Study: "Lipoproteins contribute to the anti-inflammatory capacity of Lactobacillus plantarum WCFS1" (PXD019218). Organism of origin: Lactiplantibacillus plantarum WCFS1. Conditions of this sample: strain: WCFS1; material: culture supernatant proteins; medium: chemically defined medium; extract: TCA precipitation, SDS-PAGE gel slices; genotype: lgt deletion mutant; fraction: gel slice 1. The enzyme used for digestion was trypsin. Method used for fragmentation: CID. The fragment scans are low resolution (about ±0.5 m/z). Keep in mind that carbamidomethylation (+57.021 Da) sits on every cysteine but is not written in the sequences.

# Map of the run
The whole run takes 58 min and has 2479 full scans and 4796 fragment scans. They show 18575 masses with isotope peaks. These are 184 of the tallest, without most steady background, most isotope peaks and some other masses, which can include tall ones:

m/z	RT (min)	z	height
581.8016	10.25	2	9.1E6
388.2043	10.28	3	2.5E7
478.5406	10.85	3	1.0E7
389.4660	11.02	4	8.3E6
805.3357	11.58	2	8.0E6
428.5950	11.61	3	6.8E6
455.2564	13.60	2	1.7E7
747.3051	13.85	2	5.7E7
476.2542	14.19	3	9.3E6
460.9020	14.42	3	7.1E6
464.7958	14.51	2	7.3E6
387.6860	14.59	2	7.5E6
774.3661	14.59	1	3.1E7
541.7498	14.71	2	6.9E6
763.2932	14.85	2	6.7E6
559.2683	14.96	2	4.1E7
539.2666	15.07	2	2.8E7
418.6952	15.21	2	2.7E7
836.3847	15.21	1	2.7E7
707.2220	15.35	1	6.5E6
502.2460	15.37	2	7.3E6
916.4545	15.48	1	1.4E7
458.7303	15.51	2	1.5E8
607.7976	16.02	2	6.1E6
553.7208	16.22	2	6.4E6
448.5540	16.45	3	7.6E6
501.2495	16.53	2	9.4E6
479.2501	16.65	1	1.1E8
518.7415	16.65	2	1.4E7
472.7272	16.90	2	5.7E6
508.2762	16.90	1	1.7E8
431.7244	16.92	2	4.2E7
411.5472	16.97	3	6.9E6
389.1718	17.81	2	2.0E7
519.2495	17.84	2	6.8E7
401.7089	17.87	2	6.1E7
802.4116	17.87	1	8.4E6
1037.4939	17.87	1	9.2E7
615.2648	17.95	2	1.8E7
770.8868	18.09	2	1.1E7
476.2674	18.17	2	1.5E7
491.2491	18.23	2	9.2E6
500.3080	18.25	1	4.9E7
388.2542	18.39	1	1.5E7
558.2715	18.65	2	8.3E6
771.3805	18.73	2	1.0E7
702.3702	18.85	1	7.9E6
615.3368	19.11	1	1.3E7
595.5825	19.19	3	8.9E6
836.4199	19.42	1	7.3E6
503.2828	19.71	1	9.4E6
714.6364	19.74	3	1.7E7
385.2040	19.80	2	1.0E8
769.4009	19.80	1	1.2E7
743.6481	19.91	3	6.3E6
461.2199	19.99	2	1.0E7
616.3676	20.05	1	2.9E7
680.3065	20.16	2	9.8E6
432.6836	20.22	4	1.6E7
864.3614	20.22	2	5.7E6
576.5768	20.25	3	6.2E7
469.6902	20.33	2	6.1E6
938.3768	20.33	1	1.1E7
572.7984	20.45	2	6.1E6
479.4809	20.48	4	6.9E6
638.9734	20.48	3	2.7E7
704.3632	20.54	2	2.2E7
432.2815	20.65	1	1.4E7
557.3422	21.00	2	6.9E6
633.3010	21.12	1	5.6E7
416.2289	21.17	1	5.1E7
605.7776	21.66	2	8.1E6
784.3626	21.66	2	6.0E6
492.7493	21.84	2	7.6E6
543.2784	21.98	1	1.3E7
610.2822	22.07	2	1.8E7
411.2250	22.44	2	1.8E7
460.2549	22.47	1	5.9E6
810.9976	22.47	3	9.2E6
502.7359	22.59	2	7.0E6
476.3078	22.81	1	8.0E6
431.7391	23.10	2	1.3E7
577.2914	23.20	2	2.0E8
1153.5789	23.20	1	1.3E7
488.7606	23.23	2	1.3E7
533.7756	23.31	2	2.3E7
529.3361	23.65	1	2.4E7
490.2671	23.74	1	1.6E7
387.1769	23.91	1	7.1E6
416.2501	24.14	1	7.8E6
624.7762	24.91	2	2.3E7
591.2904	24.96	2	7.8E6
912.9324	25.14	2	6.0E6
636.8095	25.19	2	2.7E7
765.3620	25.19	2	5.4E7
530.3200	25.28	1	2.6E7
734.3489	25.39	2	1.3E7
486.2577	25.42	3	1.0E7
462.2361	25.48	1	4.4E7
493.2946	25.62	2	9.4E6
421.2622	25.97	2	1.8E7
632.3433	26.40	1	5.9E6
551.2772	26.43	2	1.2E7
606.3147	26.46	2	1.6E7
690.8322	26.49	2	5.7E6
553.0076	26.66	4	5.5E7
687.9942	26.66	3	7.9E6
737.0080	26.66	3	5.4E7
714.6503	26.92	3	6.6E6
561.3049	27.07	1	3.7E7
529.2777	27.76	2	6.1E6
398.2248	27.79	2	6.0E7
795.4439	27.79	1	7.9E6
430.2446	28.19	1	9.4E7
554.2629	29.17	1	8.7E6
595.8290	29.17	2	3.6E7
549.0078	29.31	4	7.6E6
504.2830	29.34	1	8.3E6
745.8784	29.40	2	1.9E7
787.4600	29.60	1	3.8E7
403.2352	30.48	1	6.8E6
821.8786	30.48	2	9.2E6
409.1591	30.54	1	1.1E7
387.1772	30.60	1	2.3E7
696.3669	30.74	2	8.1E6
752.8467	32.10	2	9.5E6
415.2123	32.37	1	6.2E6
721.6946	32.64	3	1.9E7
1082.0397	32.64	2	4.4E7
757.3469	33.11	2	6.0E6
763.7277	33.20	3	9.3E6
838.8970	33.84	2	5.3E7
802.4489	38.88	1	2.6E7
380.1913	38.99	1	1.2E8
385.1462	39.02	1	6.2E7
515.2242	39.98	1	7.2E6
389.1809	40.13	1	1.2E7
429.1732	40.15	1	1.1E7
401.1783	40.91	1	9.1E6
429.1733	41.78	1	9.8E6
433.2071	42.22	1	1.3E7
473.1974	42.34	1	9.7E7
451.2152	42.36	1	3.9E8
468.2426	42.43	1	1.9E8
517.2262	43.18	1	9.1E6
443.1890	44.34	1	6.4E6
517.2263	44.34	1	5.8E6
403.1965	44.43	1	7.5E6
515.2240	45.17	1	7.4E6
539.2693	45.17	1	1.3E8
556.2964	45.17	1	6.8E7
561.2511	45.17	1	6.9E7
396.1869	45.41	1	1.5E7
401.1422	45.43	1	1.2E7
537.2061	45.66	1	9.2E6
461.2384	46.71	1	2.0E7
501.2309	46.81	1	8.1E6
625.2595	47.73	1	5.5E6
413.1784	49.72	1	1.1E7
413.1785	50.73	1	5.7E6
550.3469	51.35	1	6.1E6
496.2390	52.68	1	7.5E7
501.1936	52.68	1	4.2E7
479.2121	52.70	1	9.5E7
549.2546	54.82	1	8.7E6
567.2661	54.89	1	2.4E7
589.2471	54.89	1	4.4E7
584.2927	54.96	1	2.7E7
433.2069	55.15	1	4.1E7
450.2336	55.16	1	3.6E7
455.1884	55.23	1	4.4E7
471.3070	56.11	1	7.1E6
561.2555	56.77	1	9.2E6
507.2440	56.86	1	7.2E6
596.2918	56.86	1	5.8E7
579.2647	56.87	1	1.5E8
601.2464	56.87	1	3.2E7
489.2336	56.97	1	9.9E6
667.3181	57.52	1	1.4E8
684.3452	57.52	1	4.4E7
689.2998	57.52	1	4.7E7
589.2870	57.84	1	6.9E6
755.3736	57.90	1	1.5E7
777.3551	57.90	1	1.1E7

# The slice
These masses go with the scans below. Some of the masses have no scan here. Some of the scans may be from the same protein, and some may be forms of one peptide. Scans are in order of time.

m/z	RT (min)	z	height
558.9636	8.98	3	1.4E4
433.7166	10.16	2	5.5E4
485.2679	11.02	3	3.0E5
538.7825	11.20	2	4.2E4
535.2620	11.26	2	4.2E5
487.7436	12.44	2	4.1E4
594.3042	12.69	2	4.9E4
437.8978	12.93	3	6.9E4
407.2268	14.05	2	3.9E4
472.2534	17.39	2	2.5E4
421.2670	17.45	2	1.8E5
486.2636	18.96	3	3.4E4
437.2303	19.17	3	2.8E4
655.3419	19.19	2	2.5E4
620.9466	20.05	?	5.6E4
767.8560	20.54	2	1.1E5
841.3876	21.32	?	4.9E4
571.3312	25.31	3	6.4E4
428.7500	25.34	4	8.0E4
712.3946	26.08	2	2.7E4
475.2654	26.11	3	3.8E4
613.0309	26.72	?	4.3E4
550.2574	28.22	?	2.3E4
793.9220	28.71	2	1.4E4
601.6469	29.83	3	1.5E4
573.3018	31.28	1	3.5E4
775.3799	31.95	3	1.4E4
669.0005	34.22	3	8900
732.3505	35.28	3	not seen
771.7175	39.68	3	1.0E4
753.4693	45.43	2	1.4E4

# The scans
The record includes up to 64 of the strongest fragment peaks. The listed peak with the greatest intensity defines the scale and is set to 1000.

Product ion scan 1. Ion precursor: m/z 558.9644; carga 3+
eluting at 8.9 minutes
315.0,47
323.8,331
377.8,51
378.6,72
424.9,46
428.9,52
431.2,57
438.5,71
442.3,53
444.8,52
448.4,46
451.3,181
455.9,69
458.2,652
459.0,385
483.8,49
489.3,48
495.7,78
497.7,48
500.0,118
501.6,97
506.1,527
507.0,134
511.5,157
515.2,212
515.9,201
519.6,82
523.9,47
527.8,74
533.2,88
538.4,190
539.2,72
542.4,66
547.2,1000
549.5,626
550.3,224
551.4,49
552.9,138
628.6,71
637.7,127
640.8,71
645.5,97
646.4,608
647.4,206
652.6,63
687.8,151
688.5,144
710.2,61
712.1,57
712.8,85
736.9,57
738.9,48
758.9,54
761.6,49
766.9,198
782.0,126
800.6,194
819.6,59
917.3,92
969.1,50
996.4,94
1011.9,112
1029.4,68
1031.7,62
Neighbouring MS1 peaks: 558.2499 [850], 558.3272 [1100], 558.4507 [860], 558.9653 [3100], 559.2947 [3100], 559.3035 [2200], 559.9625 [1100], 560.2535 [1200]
Suggested sequence: AASAANKSVTQPTATTR (very high)
Fragment matches:
mz,ion
323.8,y(6) 2+
438.5,y(8) 2+
448.4,y(4)
451.3,b(10) 2+
515.2,b(11) 2+
549.5,y(5)
550.3,y(5) iso1
646.4,y(6)
647.4,y(6) iso1
652.6,y(12) 2+
766.9,y(15) 2+
800.6,b(9)

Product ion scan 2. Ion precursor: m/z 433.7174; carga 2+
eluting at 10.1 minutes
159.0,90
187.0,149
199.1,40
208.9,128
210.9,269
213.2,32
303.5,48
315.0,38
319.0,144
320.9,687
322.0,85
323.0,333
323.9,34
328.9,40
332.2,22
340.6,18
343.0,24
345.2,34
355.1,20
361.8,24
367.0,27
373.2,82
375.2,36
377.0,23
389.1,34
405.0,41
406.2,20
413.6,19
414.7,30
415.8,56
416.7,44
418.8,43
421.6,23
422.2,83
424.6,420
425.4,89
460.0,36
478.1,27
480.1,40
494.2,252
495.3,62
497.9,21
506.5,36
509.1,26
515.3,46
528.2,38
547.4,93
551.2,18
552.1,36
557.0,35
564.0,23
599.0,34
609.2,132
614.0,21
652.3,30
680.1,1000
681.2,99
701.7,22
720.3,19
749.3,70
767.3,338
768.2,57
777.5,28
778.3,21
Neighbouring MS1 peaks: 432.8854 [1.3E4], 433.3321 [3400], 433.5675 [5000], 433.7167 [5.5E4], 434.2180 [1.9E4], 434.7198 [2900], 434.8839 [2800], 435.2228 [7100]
Suggested sequence: VSADPSYK (high)
Fragment matches:
mz,ion
159.0,a(2)
187.0,b(2)
355.1,b(4)-H2O
373.2,b(4)
424.6,parent-H2O 2+
494.2,y(4)
495.3,y(4) iso1
609.2,y(5)
680.1,y(6)
681.2,y(6) iso1
720.3,b(7)
749.3,y(7)-H2O
767.3,y(7)
768.2,y(7) iso1

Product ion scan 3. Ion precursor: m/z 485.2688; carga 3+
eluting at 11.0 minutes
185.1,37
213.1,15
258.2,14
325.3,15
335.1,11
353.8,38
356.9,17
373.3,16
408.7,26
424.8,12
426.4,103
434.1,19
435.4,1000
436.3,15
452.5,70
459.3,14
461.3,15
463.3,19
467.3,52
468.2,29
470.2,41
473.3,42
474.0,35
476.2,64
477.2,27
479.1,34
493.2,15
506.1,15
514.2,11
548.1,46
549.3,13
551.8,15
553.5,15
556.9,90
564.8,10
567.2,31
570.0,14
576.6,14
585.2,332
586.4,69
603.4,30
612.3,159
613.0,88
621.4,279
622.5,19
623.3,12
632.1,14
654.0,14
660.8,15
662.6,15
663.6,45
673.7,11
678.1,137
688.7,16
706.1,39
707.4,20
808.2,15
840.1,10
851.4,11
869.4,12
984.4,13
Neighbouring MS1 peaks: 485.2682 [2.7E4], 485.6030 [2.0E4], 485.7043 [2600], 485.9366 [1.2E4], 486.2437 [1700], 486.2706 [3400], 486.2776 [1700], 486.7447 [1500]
Suggested sequence: VLEKDYGSKVSTK (very high)
Fragment matches:
mz,ion
185.1,a(2)
353.8,y(7) 2+
426.4,y(8)-H2O 2+
435.4,y(8) 2+
470.2,b(4)
556.9,y(10) 2+
567.2,b(5)-H2O
585.2,b(5)
586.4,b(5) iso1
612.3,y(11)-H2O 2+
621.4,y(11) 2+
678.1,y(12) 2+

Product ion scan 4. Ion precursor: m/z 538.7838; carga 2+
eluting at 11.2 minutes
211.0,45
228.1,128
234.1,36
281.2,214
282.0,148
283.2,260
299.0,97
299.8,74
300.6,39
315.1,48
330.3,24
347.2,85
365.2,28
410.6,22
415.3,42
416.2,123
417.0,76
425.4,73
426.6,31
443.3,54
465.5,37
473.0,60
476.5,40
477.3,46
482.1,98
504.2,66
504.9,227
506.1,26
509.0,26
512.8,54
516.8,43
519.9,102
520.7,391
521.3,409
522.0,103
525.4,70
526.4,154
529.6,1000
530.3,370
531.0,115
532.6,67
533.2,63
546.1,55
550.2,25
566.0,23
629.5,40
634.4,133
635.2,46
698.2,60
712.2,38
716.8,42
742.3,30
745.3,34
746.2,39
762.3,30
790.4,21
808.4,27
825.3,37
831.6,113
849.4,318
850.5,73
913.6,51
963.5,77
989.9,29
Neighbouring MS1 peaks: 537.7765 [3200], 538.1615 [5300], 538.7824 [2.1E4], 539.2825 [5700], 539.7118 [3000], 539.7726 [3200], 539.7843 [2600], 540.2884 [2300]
Suggested sequence: LNSQTGELSK (very high)
Fragment matches:
mz,ion
228.1,b(2)
234.1,y(2)
330.3,y(3)-NH3
347.2,y(3)
415.3,a(4)
416.2,y(8)-H2O 2+
443.3,b(4)
482.1,y(9) 2+
526.4,b(5)-H2O
529.6,parent-H2O 2+
533.2,y(5)
634.4,y(6)
635.2,y(6) iso1
712.2,b(7)-H2O
745.3,y(7)-NH3
849.4,y(8)
850.5,y(8) iso1
963.5,y(9)

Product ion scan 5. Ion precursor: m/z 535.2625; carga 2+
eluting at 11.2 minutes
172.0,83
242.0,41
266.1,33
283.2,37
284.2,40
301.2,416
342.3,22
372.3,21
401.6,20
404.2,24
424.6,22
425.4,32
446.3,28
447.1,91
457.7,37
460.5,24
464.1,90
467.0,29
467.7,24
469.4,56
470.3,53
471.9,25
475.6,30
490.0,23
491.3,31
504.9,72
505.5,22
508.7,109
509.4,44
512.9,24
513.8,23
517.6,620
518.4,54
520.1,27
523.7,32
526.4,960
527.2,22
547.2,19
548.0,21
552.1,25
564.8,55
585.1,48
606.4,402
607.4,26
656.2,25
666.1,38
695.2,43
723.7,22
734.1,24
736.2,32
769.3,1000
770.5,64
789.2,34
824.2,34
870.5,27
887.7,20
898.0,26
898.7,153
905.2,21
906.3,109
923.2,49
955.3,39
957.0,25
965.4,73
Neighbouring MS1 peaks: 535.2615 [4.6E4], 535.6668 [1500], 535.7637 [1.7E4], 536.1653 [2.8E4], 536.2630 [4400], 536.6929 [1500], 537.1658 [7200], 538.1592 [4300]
Suggested sequence: NGEYTTSAVK (very high)
Fragment matches:
mz,ion
172.0,b(2)
301.2,b(3)
404.2,y(4)
447.1,b(4)-NH3
464.1,b(4)
526.4,parent-H2O 2+
547.2,b(5)-H2O
548.0,b(5)-NH3
606.4,y(6)
607.4,y(6) iso1
666.1,b(6)
736.2,b(7)-NH3
769.3,y(7)
824.2,b(8)
898.7,y(8)
906.3,b(9)-NH3
923.2,b(9)
955.3,y(9)

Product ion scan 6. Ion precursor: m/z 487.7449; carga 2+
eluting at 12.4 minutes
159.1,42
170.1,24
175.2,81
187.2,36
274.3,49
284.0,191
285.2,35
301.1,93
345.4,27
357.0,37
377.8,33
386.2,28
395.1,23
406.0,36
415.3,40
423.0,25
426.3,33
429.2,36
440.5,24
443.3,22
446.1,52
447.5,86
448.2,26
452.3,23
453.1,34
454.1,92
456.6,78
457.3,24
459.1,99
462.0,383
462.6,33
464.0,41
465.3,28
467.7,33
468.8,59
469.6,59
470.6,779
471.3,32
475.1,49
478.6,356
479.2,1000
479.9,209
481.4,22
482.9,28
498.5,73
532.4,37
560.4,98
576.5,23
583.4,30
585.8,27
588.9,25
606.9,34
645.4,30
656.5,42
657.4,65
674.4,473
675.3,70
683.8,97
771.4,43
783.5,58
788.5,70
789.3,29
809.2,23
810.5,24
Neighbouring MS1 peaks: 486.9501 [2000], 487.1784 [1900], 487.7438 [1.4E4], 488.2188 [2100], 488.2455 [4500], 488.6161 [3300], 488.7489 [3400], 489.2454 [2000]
Suggested sequence: WNNTNAVR (very high)
Fragment matches:
mz,ion
175.2,y(1)
274.3,y(2)
284.0,b(2)-NH3
301.1,b(2)
345.4,y(3)
415.3,b(3)
459.1,y(4)
479.2,parent-H2O 2+
560.4,y(5)
656.5,y(6)-H2O
674.4,y(6)
675.3,y(6) iso1
771.4,y(7)-NH3
783.5,b(7)-NH3
788.5,y(7)

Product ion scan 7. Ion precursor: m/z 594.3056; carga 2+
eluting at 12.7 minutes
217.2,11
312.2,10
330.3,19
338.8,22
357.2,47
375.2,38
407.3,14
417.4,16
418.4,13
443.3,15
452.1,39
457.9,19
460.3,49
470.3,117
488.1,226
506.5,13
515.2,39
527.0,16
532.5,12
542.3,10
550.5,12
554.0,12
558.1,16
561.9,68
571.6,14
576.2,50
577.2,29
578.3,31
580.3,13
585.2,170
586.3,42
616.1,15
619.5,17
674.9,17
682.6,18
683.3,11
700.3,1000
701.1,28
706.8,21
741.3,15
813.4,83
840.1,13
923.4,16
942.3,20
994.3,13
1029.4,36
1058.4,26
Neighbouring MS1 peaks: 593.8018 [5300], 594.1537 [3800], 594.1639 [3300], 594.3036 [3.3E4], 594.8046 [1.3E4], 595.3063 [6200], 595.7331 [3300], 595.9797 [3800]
Suggested sequence: SASEIPANTAAR (very high)
Fragment matches:
mz,ion
357.2,b(4)-H2O
375.2,b(4)
460.3,a(5)
470.3,b(5)-H2O
488.1,b(5)
700.3,y(7)
813.4,y(8)
1029.4,y(10)

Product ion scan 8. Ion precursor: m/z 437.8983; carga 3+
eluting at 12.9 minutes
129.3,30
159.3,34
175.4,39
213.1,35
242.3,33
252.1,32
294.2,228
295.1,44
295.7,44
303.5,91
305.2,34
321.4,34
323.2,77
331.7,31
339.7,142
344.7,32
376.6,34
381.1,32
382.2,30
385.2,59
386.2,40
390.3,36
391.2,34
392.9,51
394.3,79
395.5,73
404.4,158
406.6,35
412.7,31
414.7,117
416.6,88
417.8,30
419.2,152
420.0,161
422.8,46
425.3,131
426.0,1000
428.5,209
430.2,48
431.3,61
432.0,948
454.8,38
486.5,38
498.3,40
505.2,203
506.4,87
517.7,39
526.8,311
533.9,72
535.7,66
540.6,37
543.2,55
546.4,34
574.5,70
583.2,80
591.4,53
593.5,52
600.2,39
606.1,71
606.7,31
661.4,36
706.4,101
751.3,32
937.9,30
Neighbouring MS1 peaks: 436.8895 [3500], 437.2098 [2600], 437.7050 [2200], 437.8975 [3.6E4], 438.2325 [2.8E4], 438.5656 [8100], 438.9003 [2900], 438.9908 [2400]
Suggested sequence: LKN(+0.98)GEYTTSAVK (high)
Fragment matches:
mz,ion
242.3,b(2)
303.5,y(6) 2+
404.4,y(4)
432.0,parent-H2O 3+
454.8,b(8) 2+
498.3,b(9) 2+
505.2,y(5)
506.4,y(5) iso1
526.8,y(10)-H2O 2+
533.9,b(10) 2+
583.2,b(11) 2+
706.4,b(6)

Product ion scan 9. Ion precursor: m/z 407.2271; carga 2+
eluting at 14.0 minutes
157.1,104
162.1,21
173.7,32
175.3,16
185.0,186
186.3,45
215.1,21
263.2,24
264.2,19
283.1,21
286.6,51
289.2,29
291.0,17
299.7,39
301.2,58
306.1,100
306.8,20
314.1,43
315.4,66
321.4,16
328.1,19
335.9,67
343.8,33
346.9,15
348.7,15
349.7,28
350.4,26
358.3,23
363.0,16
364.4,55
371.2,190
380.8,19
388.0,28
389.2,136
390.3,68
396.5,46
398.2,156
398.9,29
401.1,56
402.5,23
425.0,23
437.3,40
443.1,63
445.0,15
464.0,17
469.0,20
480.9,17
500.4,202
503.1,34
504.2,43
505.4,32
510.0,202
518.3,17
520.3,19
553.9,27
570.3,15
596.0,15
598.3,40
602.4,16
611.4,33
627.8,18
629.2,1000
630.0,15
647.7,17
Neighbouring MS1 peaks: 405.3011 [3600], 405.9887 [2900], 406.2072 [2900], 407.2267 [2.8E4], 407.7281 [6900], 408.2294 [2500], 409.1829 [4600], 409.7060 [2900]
Suggested sequence: ALEEPVR (low)
Fragment matches:
mz,ion
157.1,a(2) or y(1)-H2O
185.0,b(2)
306.1,y(5)-H2O 2+
314.1,b(3)
371.2,y(3)
398.2,parent-H2O 2+
443.1,b(4)
500.4,y(4)
629.2,y(5)

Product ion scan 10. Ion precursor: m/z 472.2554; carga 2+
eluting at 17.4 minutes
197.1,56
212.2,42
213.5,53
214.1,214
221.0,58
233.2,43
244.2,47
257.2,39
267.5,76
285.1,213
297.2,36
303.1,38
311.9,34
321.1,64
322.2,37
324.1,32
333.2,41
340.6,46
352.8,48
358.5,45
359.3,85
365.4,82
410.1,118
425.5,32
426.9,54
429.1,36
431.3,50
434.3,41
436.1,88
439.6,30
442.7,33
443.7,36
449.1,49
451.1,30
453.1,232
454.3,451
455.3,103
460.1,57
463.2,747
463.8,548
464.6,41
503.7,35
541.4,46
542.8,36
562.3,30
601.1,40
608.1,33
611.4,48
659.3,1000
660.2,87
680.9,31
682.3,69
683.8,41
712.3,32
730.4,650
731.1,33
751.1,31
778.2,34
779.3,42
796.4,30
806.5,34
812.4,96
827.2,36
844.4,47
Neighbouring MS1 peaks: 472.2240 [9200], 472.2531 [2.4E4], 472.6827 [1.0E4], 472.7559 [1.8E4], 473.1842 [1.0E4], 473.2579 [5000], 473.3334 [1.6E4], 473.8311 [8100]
Suggested sequence: VNAPAGTWK (very high)
Fragment matches:
mz,ion
197.1,b(2)-NH3
214.1,b(2)
257.2,a(3)
285.1,b(3)
333.2,y(2)
434.3,y(3)
436.1,b(5)-NH3
453.1,b(5)
463.2,parent-H2O 2+
562.3,y(5)
611.4,b(7)
659.3,y(6)
660.2,y(6) iso1
712.3,y(7)-H2O
730.4,y(7)
779.3,b(8)-H2O
844.4,y(8)

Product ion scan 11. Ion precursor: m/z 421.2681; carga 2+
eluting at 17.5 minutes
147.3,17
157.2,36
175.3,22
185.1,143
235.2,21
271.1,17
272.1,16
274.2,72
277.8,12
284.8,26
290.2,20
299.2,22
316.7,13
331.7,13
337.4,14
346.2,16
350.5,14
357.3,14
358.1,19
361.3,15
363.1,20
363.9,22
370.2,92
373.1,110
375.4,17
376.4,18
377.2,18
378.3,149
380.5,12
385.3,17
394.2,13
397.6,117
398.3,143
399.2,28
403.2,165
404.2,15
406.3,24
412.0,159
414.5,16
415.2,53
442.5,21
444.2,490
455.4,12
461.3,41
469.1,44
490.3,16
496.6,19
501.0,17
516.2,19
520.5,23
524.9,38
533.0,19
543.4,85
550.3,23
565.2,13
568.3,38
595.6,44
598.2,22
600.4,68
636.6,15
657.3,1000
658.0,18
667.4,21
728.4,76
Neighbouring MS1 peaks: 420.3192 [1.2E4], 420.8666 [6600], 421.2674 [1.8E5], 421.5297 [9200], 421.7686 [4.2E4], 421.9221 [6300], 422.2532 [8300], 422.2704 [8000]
Suggested sequence: LAGGVAVVR (very high)
Fragment matches:
mz,ion
185.1,b(2)
274.2,y(2)
299.2,b(4)
370.2,a(5)
373.1,y(3)
398.3,b(5)
399.2,b(5) iso1
412.0,parent-H2O 2+
444.2,y(4)
469.1,b(6)
543.4,y(5)
550.3,b(7)-H2O
568.3,b(7)
600.4,y(6)
657.3,y(7)
667.4,b(8)
728.4,y(8)

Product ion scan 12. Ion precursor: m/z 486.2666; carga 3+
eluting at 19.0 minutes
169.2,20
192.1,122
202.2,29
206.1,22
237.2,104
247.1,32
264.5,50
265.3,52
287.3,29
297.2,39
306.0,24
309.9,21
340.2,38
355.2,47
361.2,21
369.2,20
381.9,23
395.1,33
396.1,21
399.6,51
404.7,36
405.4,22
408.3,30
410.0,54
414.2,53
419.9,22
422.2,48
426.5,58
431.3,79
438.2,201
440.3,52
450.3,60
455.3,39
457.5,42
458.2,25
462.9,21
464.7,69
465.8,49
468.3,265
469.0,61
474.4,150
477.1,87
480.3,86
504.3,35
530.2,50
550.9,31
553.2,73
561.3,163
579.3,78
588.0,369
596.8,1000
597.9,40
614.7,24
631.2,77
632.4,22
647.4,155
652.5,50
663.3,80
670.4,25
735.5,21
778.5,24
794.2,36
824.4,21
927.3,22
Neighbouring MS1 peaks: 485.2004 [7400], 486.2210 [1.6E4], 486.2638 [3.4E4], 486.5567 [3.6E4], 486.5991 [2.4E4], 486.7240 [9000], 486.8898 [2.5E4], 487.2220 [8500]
Suggested sequence: YTATNKFTVVNAK (very high)
Fragment matches:
mz,ion
237.2,a(2)
247.1,b(2)-H2O
431.3,y(4)
480.3,parent-H2O 3+
530.2,y(5)
561.3,y(10) 2+
588.0,y(11)-H2O 2+
596.8,y(11) 2+
778.5,y(7)

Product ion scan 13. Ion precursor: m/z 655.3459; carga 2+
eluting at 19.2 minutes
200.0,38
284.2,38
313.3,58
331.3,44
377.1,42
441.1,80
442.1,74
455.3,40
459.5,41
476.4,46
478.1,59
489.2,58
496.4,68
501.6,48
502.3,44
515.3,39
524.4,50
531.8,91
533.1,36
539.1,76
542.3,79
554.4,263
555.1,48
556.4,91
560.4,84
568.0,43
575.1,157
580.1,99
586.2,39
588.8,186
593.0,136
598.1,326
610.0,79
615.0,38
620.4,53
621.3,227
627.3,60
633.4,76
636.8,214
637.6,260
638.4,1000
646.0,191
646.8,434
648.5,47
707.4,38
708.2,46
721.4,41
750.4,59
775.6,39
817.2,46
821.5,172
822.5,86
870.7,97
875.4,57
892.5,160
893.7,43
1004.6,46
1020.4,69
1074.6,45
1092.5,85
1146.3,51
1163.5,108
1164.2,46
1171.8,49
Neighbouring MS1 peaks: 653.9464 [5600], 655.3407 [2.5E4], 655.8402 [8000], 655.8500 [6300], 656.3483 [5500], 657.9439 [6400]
Suggested sequence: DSSQANFTKLAK (very high)
Fragment matches:
mz,ion
331.3,y(3)
489.2,b(5)
542.3,y(5)-H2O
554.4,y(10) 2+
560.4,y(5)
586.2,b(6)-NH3
588.8,y(11)-H2O 2+
598.1,y(11) 2+
707.4,y(6)
750.4,b(7)
821.5,y(7)
822.5,y(7) iso1
875.4,y(8)-NH3
892.5,y(8)
893.7,y(8) iso1
1074.6,b(10)-H2O
1092.5,b(10)
1163.5,b(11)

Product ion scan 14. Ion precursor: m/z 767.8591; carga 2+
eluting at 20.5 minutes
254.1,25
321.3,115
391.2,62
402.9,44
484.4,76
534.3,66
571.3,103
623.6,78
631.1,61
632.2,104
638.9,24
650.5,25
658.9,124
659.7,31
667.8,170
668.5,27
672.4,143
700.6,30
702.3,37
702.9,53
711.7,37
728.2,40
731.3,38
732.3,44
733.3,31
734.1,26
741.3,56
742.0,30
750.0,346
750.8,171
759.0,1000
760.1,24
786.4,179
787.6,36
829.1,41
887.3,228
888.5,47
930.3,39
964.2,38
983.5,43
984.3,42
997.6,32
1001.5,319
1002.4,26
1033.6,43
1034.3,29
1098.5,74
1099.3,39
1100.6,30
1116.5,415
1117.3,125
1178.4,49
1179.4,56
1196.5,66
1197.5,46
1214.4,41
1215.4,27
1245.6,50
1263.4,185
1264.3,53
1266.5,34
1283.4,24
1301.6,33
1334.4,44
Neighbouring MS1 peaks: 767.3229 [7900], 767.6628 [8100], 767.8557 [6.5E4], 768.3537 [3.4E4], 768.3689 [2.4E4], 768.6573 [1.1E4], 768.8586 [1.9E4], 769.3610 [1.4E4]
Suggested sequence: LSAFDNTNTSYSSK (very high)
Fragment matches:
mz,ion
254.1,b(3)-H2O
321.3,y(3)
391.2,a(4)
484.4,y(4)
534.3,b(5)
571.3,y(5)
632.2,y(11) 2+
658.9,y(12)-H2O 2+
667.8,y(12) 2+
672.4,y(6)
731.3,b(7)-H2O
732.3,b(7)-NH3
759.0,parent-H2O 2+
786.4,y(7)
787.6,y(7) iso1
887.3,y(8)
888.5,y(8) iso1
983.5,y(9)-H2O
1001.5,y(9)
1002.4,y(9) iso1
1033.6,b(10)-H2O
1098.5,y(10)-H2O
1099.3,y(10)-H2O iso1
1116.5,y(10)
1117.3,y(10) iso1
1196.5,b(11)-H2O
1214.4,b(11)
1215.4,b(11) iso1
1245.6,y(11)-H2O
1301.6,b(12)

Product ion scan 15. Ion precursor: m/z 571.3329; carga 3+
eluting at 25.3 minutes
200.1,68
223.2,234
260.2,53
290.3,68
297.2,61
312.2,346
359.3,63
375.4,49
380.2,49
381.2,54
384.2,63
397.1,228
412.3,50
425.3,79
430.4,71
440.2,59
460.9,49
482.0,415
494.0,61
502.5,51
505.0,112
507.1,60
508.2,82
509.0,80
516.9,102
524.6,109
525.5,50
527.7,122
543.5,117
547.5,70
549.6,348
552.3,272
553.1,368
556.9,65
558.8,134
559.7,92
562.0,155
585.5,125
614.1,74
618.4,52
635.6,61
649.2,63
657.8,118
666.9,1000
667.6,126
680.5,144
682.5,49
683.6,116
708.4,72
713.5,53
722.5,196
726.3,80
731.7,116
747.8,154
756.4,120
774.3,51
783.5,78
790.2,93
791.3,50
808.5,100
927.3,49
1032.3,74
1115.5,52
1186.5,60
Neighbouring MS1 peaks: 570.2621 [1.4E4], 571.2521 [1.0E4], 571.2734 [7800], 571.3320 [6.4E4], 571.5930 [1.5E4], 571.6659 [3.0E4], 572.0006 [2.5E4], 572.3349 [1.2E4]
Suggested sequence: SYEPKVTVQHILVAK (very high)
Fragment matches:
mz,ion
200.1,y(2)-H2O
223.2,a(2)
380.2,b(3)
412.3,y(4)-H2O
430.4,y(4)
482.0,y(13)-H2O 3+
505.0,y(9) 2+
508.2,b(9)-H2O 2+ or b(9)-NH3 2+
516.9,b(9) 2+
543.5,y(5)
585.5,b(10) 2+
618.4,y(11) 2+
666.9,y(12) 2+
680.5,y(6)
722.5,y(13)-H2O 2+
731.7,y(13) 2+
747.8,b(13) 2+
783.5,b(14) 2+
808.5,y(7)

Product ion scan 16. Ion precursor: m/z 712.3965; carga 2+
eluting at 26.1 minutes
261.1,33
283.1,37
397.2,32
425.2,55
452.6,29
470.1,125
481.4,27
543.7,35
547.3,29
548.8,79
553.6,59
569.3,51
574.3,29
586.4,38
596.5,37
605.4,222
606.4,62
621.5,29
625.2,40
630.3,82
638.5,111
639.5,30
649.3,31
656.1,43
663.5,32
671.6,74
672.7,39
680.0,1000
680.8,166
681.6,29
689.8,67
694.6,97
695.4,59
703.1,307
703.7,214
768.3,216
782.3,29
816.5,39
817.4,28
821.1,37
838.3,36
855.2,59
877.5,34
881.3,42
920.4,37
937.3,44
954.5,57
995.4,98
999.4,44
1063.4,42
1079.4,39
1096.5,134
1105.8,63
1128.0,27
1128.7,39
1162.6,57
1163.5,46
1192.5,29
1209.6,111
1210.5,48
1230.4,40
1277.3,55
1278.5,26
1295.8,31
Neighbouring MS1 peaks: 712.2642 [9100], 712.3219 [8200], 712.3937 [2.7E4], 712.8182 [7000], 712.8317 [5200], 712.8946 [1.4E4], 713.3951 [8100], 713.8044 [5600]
Suggested sequence: TILTNISQKYDK (very high)
Fragment matches:
mz,ion
425.2,y(3)
548.8,y(9) 2+
605.4,y(10) 2+
630.3,b(11)-H2O 2+
703.1,parent-H2O 2+
768.3,y(6)
881.3,y(7)
995.4,y(8)
999.4,b(9)
1079.4,y(9)-NH3
1096.5,y(9)
1162.6,b(10)
1163.5,b(10) iso1
1192.5,y(10)-NH3
1209.6,y(10)
1210.5,y(10) iso1

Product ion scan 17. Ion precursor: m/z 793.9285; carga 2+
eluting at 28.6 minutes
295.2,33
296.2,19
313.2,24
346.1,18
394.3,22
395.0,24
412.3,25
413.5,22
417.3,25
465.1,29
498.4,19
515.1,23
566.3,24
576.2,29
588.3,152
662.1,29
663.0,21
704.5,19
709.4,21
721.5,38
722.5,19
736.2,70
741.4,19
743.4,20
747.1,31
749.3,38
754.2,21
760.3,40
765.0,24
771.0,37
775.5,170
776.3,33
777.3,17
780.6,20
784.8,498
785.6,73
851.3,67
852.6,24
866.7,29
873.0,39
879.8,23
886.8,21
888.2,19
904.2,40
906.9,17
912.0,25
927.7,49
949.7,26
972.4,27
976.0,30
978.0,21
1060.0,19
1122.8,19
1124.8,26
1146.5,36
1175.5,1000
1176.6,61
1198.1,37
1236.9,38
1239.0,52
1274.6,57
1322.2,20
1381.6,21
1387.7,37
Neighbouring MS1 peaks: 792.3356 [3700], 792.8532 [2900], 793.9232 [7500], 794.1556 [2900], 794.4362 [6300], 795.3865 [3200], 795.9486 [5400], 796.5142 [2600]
Suggested sequence: QALVPQVDGLTSGSSK (high)
Fragment matches:
mz,ion
295.2,b(3)-H2O
313.2,b(3)
394.3,b(4)-H2O
465.1,y(5)
566.3,y(6)
588.3,y(12) 2+
784.8,parent-H2O 2+
1175.5,y(12)
1176.6,y(12) iso1
1274.6,y(13)
1387.7,y(14)

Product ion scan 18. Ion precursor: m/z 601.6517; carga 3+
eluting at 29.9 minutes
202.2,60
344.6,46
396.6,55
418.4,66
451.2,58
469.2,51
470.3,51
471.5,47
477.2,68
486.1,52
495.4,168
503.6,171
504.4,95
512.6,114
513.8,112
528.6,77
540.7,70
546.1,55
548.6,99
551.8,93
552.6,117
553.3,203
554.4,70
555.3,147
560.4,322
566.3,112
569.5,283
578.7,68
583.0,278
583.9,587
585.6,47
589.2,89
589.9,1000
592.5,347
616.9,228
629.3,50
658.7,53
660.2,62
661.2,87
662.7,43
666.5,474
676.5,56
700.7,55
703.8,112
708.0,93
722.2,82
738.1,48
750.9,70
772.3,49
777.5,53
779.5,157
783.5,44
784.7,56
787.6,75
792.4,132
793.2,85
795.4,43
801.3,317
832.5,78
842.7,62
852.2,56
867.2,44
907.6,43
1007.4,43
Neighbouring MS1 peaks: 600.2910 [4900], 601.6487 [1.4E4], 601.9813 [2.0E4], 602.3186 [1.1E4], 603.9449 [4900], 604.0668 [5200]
Suggested sequence: SNTTNKYSQILTFSAK (very high)
Fragment matches:
mz,ion
202.2,b(2)
512.6,b(9) 2+
553.3,y(5)
554.4,y(5) iso1
560.4,b(10)-H2O 2+
569.5,b(10) 2+
616.9,b(11)-H2O 2+
629.3,b(6)-NH3
666.5,y(6)
676.5,b(12) 2+
700.7,y(12) 2+
750.9,y(13) 2+
779.5,y(7)
792.4,b(7)-NH3 or y(14)-H2O 2+
801.3,y(14) 2+
907.6,y(8)

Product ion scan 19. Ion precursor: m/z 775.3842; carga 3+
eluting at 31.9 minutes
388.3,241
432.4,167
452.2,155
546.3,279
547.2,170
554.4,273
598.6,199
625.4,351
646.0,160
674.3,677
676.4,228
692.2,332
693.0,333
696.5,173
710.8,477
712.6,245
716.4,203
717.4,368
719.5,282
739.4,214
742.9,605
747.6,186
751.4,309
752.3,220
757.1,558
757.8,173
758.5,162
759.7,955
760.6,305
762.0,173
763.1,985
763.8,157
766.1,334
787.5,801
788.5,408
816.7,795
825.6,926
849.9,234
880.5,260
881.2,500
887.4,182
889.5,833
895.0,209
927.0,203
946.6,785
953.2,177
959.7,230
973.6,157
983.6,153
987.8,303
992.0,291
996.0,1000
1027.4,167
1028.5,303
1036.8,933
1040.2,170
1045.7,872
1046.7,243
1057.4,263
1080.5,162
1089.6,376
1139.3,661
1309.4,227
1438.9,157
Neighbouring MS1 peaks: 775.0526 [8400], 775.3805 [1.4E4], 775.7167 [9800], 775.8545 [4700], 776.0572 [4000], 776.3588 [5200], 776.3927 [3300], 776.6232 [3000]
Suggested sequence: KQIWDNDM(+15.99)SDSTVLQNVVSK via the M+1 peak (high)
Fragment matches:
mz,ion
432.4,y(4)
546.3,y(5)
625.4,b(10) 2+
674.3,y(6)
712.6,y(13) 2+
719.5,b(12) 2+
787.5,y(7)
788.5,y(7) iso1
825.6,b(14) 2+
880.5,b(15)-H2O 2+
889.5,b(15) 2+
946.6,b(16) 2+
987.8,y(9)
996.0,b(17) 2+
1045.7,b(18) 2+

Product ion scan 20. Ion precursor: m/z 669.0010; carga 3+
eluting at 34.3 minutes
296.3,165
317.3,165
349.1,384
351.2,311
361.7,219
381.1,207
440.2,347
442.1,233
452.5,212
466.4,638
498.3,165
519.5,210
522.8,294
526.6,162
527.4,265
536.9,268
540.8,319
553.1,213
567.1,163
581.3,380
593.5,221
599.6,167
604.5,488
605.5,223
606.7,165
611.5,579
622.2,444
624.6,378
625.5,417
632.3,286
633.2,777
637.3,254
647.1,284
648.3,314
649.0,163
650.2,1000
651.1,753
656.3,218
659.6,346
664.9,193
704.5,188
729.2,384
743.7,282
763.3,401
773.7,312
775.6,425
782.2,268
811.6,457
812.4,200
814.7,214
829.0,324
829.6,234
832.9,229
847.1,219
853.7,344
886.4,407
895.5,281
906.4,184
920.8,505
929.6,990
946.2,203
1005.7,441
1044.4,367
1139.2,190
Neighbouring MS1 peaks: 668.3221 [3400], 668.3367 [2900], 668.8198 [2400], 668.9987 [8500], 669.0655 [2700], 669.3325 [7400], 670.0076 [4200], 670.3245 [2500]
Suggested sequence: SQYGSSFSTVLSQNGLTTK (very high)
Fragment matches:
mz,ion
317.3,y(6) 2+
349.1,y(3)
351.2,a(3)
381.1,y(7) 2+
522.8,b(10) 2+
581.3,y(11) 2+
624.6,y(12) 2+
633.2,y(6)
743.7,b(14) 2+
763.3,b(15)-H2O 2+
829.0,b(16) 2+
895.5,y(17) 2+
1044.4,b(10)

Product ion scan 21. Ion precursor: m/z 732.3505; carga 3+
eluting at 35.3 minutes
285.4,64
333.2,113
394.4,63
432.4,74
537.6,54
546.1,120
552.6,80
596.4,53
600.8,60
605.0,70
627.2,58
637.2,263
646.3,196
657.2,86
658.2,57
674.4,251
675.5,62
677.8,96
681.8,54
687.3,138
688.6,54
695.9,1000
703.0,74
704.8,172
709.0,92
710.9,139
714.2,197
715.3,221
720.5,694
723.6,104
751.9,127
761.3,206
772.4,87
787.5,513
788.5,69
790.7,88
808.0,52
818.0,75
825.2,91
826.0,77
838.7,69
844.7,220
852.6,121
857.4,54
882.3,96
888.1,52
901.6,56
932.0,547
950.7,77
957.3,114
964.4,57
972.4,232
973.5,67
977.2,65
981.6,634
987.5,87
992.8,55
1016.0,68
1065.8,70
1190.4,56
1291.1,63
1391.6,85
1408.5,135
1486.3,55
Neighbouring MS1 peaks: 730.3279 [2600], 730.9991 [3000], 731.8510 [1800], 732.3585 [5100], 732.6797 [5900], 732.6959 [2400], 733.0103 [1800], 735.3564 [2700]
Suggested sequence: QIWDNDM(+15.99)SDSTVLQNVVSK (very high)
Fragment matches:
mz,ion
333.2,y(3)
394.4,y(7) 2+
432.4,y(4)
646.3,b(11)-H2O 2+
657.2,b(5)
674.4,y(6)
675.5,y(6) iso1
695.9,b(12)-H2O 2+
704.8,b(12) 2+
772.4,b(6)
787.5,y(7)
788.5,y(7) iso1
818.0,y(15)-H2O 2+
825.2,b(14) 2+
882.3,b(15) 2+
932.0,b(16) 2+
972.4,b(17)-H2O 2+
981.6,b(17) 2+
987.5,y(9)
1016.0,b(18)-H2O 2+
1190.4,b(10)-H2O
1391.6,b(12)-NH3
1408.5,b(12)

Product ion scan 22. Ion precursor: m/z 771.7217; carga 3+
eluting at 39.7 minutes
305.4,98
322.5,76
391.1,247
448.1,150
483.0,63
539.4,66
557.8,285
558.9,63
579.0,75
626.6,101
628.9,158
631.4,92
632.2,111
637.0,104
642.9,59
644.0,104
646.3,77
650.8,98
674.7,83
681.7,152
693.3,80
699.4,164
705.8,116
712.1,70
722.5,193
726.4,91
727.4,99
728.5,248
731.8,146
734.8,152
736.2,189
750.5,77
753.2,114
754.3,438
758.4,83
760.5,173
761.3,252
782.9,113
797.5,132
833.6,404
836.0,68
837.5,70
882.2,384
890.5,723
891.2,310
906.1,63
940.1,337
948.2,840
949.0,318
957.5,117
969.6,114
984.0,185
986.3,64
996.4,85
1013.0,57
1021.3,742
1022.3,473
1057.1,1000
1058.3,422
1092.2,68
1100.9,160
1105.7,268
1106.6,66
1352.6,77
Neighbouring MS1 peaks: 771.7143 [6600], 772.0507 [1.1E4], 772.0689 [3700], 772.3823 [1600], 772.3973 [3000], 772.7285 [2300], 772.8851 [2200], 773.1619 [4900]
Suggested sequence: LSAFDNTNTSYSSKFLTAAFK (very high)
Fragment matches:
mz,ion
632.2,y(11) 2+
782.9,y(14) 2+
797.5,y(7)
833.6,y(15) 2+
890.5,y(16) 2+
948.2,y(17) 2+
1021.3,y(18) 2+
1057.1,y(19) 2+
1100.9,y(20) 2+

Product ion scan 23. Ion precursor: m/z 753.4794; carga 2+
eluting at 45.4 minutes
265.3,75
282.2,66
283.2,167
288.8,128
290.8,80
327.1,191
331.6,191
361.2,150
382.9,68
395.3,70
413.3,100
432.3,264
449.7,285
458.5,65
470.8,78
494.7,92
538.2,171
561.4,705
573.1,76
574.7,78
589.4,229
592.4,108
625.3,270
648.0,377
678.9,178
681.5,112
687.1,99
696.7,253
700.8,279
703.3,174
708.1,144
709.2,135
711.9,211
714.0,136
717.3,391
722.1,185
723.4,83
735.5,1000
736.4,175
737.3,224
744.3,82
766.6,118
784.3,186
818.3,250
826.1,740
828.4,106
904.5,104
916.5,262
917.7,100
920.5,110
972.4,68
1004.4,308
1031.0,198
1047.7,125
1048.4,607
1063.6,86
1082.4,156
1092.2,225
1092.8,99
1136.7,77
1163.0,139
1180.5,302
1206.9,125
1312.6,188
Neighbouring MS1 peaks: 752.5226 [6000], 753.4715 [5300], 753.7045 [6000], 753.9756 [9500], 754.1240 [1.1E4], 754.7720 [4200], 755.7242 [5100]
Suggested sequence: no reliable match

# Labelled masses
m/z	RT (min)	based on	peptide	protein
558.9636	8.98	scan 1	AASAANKSVTQPTATTR	Lipoprotein (F9UPF5)
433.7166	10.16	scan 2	VSADPSYK	mdxE
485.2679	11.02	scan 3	VLEKDYGSKVSTK	prsA1
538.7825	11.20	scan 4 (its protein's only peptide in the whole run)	LNSQTGELSK	Hypothetical membrane protein (F9URZ3) (rests on one peptide)
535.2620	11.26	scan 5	NGEYTTSAVK	prsA1
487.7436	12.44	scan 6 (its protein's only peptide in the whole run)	WNNTNAVR	zmp2 (rests on one peptide)
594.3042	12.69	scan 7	SASEIPANTAAR	mdxE
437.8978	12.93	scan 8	LKN(+0.98)GEYTTSAVK	prsA1
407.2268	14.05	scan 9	ALEEPVR (uncertain)	groEL, if the peptide is right
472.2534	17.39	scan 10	VNAPAGTWK	Extracellular protein (F9USJ3)
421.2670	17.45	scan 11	LAGGVAVVR	groEL
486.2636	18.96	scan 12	YTATNKFTVVNAK	Extracellular protein (F9USJ3)
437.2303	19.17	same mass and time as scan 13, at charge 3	DSSQANFTKLAK	prsA1
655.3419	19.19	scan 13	DSSQANFTKLAK	prsA1
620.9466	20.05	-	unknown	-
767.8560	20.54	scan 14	LSAFDNTNTSYSSK	prsA1
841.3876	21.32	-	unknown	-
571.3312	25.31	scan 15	SYEPKVTVQHILVAK	prsA1
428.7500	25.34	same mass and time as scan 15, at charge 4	SYEPKVTVQHILVAK	prsA1
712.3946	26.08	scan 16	TILTNISQKYDK	mdxE
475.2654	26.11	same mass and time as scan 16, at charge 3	TILTNISQKYDK	mdxE
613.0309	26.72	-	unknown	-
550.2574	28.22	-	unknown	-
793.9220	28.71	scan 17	QALVPQVDGLTSGSSK	Lipoprotein (F9UPF5)
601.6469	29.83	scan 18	SNTTNKYSQILTFSAK	Extracellular protein (F9USJ3)
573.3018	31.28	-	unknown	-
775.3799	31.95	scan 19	KQIWDNDM(+15.99)SDSTVLQNVVSK via the M+1 peak	prsA1
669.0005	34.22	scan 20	SQYGSSFSTVLSQNGLTTK	prsA1
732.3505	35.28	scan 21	QIWDNDM(+15.99)SDSTVLQNVVSK	prsA1
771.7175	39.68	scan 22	LSAFDNTNTSYSSKFLTAAFK	prsA1
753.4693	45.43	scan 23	unknown	-

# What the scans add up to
- Scans 1 and 17: 2 peptides of Lipoprotein (lp_1812, F9UPF5). These scans cover residues 72-88 and 103-118 of its 294 residues.
- Scans 2, 7 and 16: 3 peptides of Maltodextrin-binding protein (mdxE, F9USY7). These scans cover residues 41-48, 334-345 and 406-417 of its 417 residues.
- Scans 3, 5, 8, 13, 14, 15, 19, 20, 21 and 22: 10 peptides of Foldase protein PrsA 1 (prsA1, Q88X05). These scans cover residues 60-72, 83-101, 134-148, 162-173, 188-220 and 248-267 of its 298 residues.
- Scans 10, 12 and 18: 3 peptides of Extracellular protein (lp_3077, F9USJ3). These scans cover residues 167-191 and 241-253 of its 274 residues.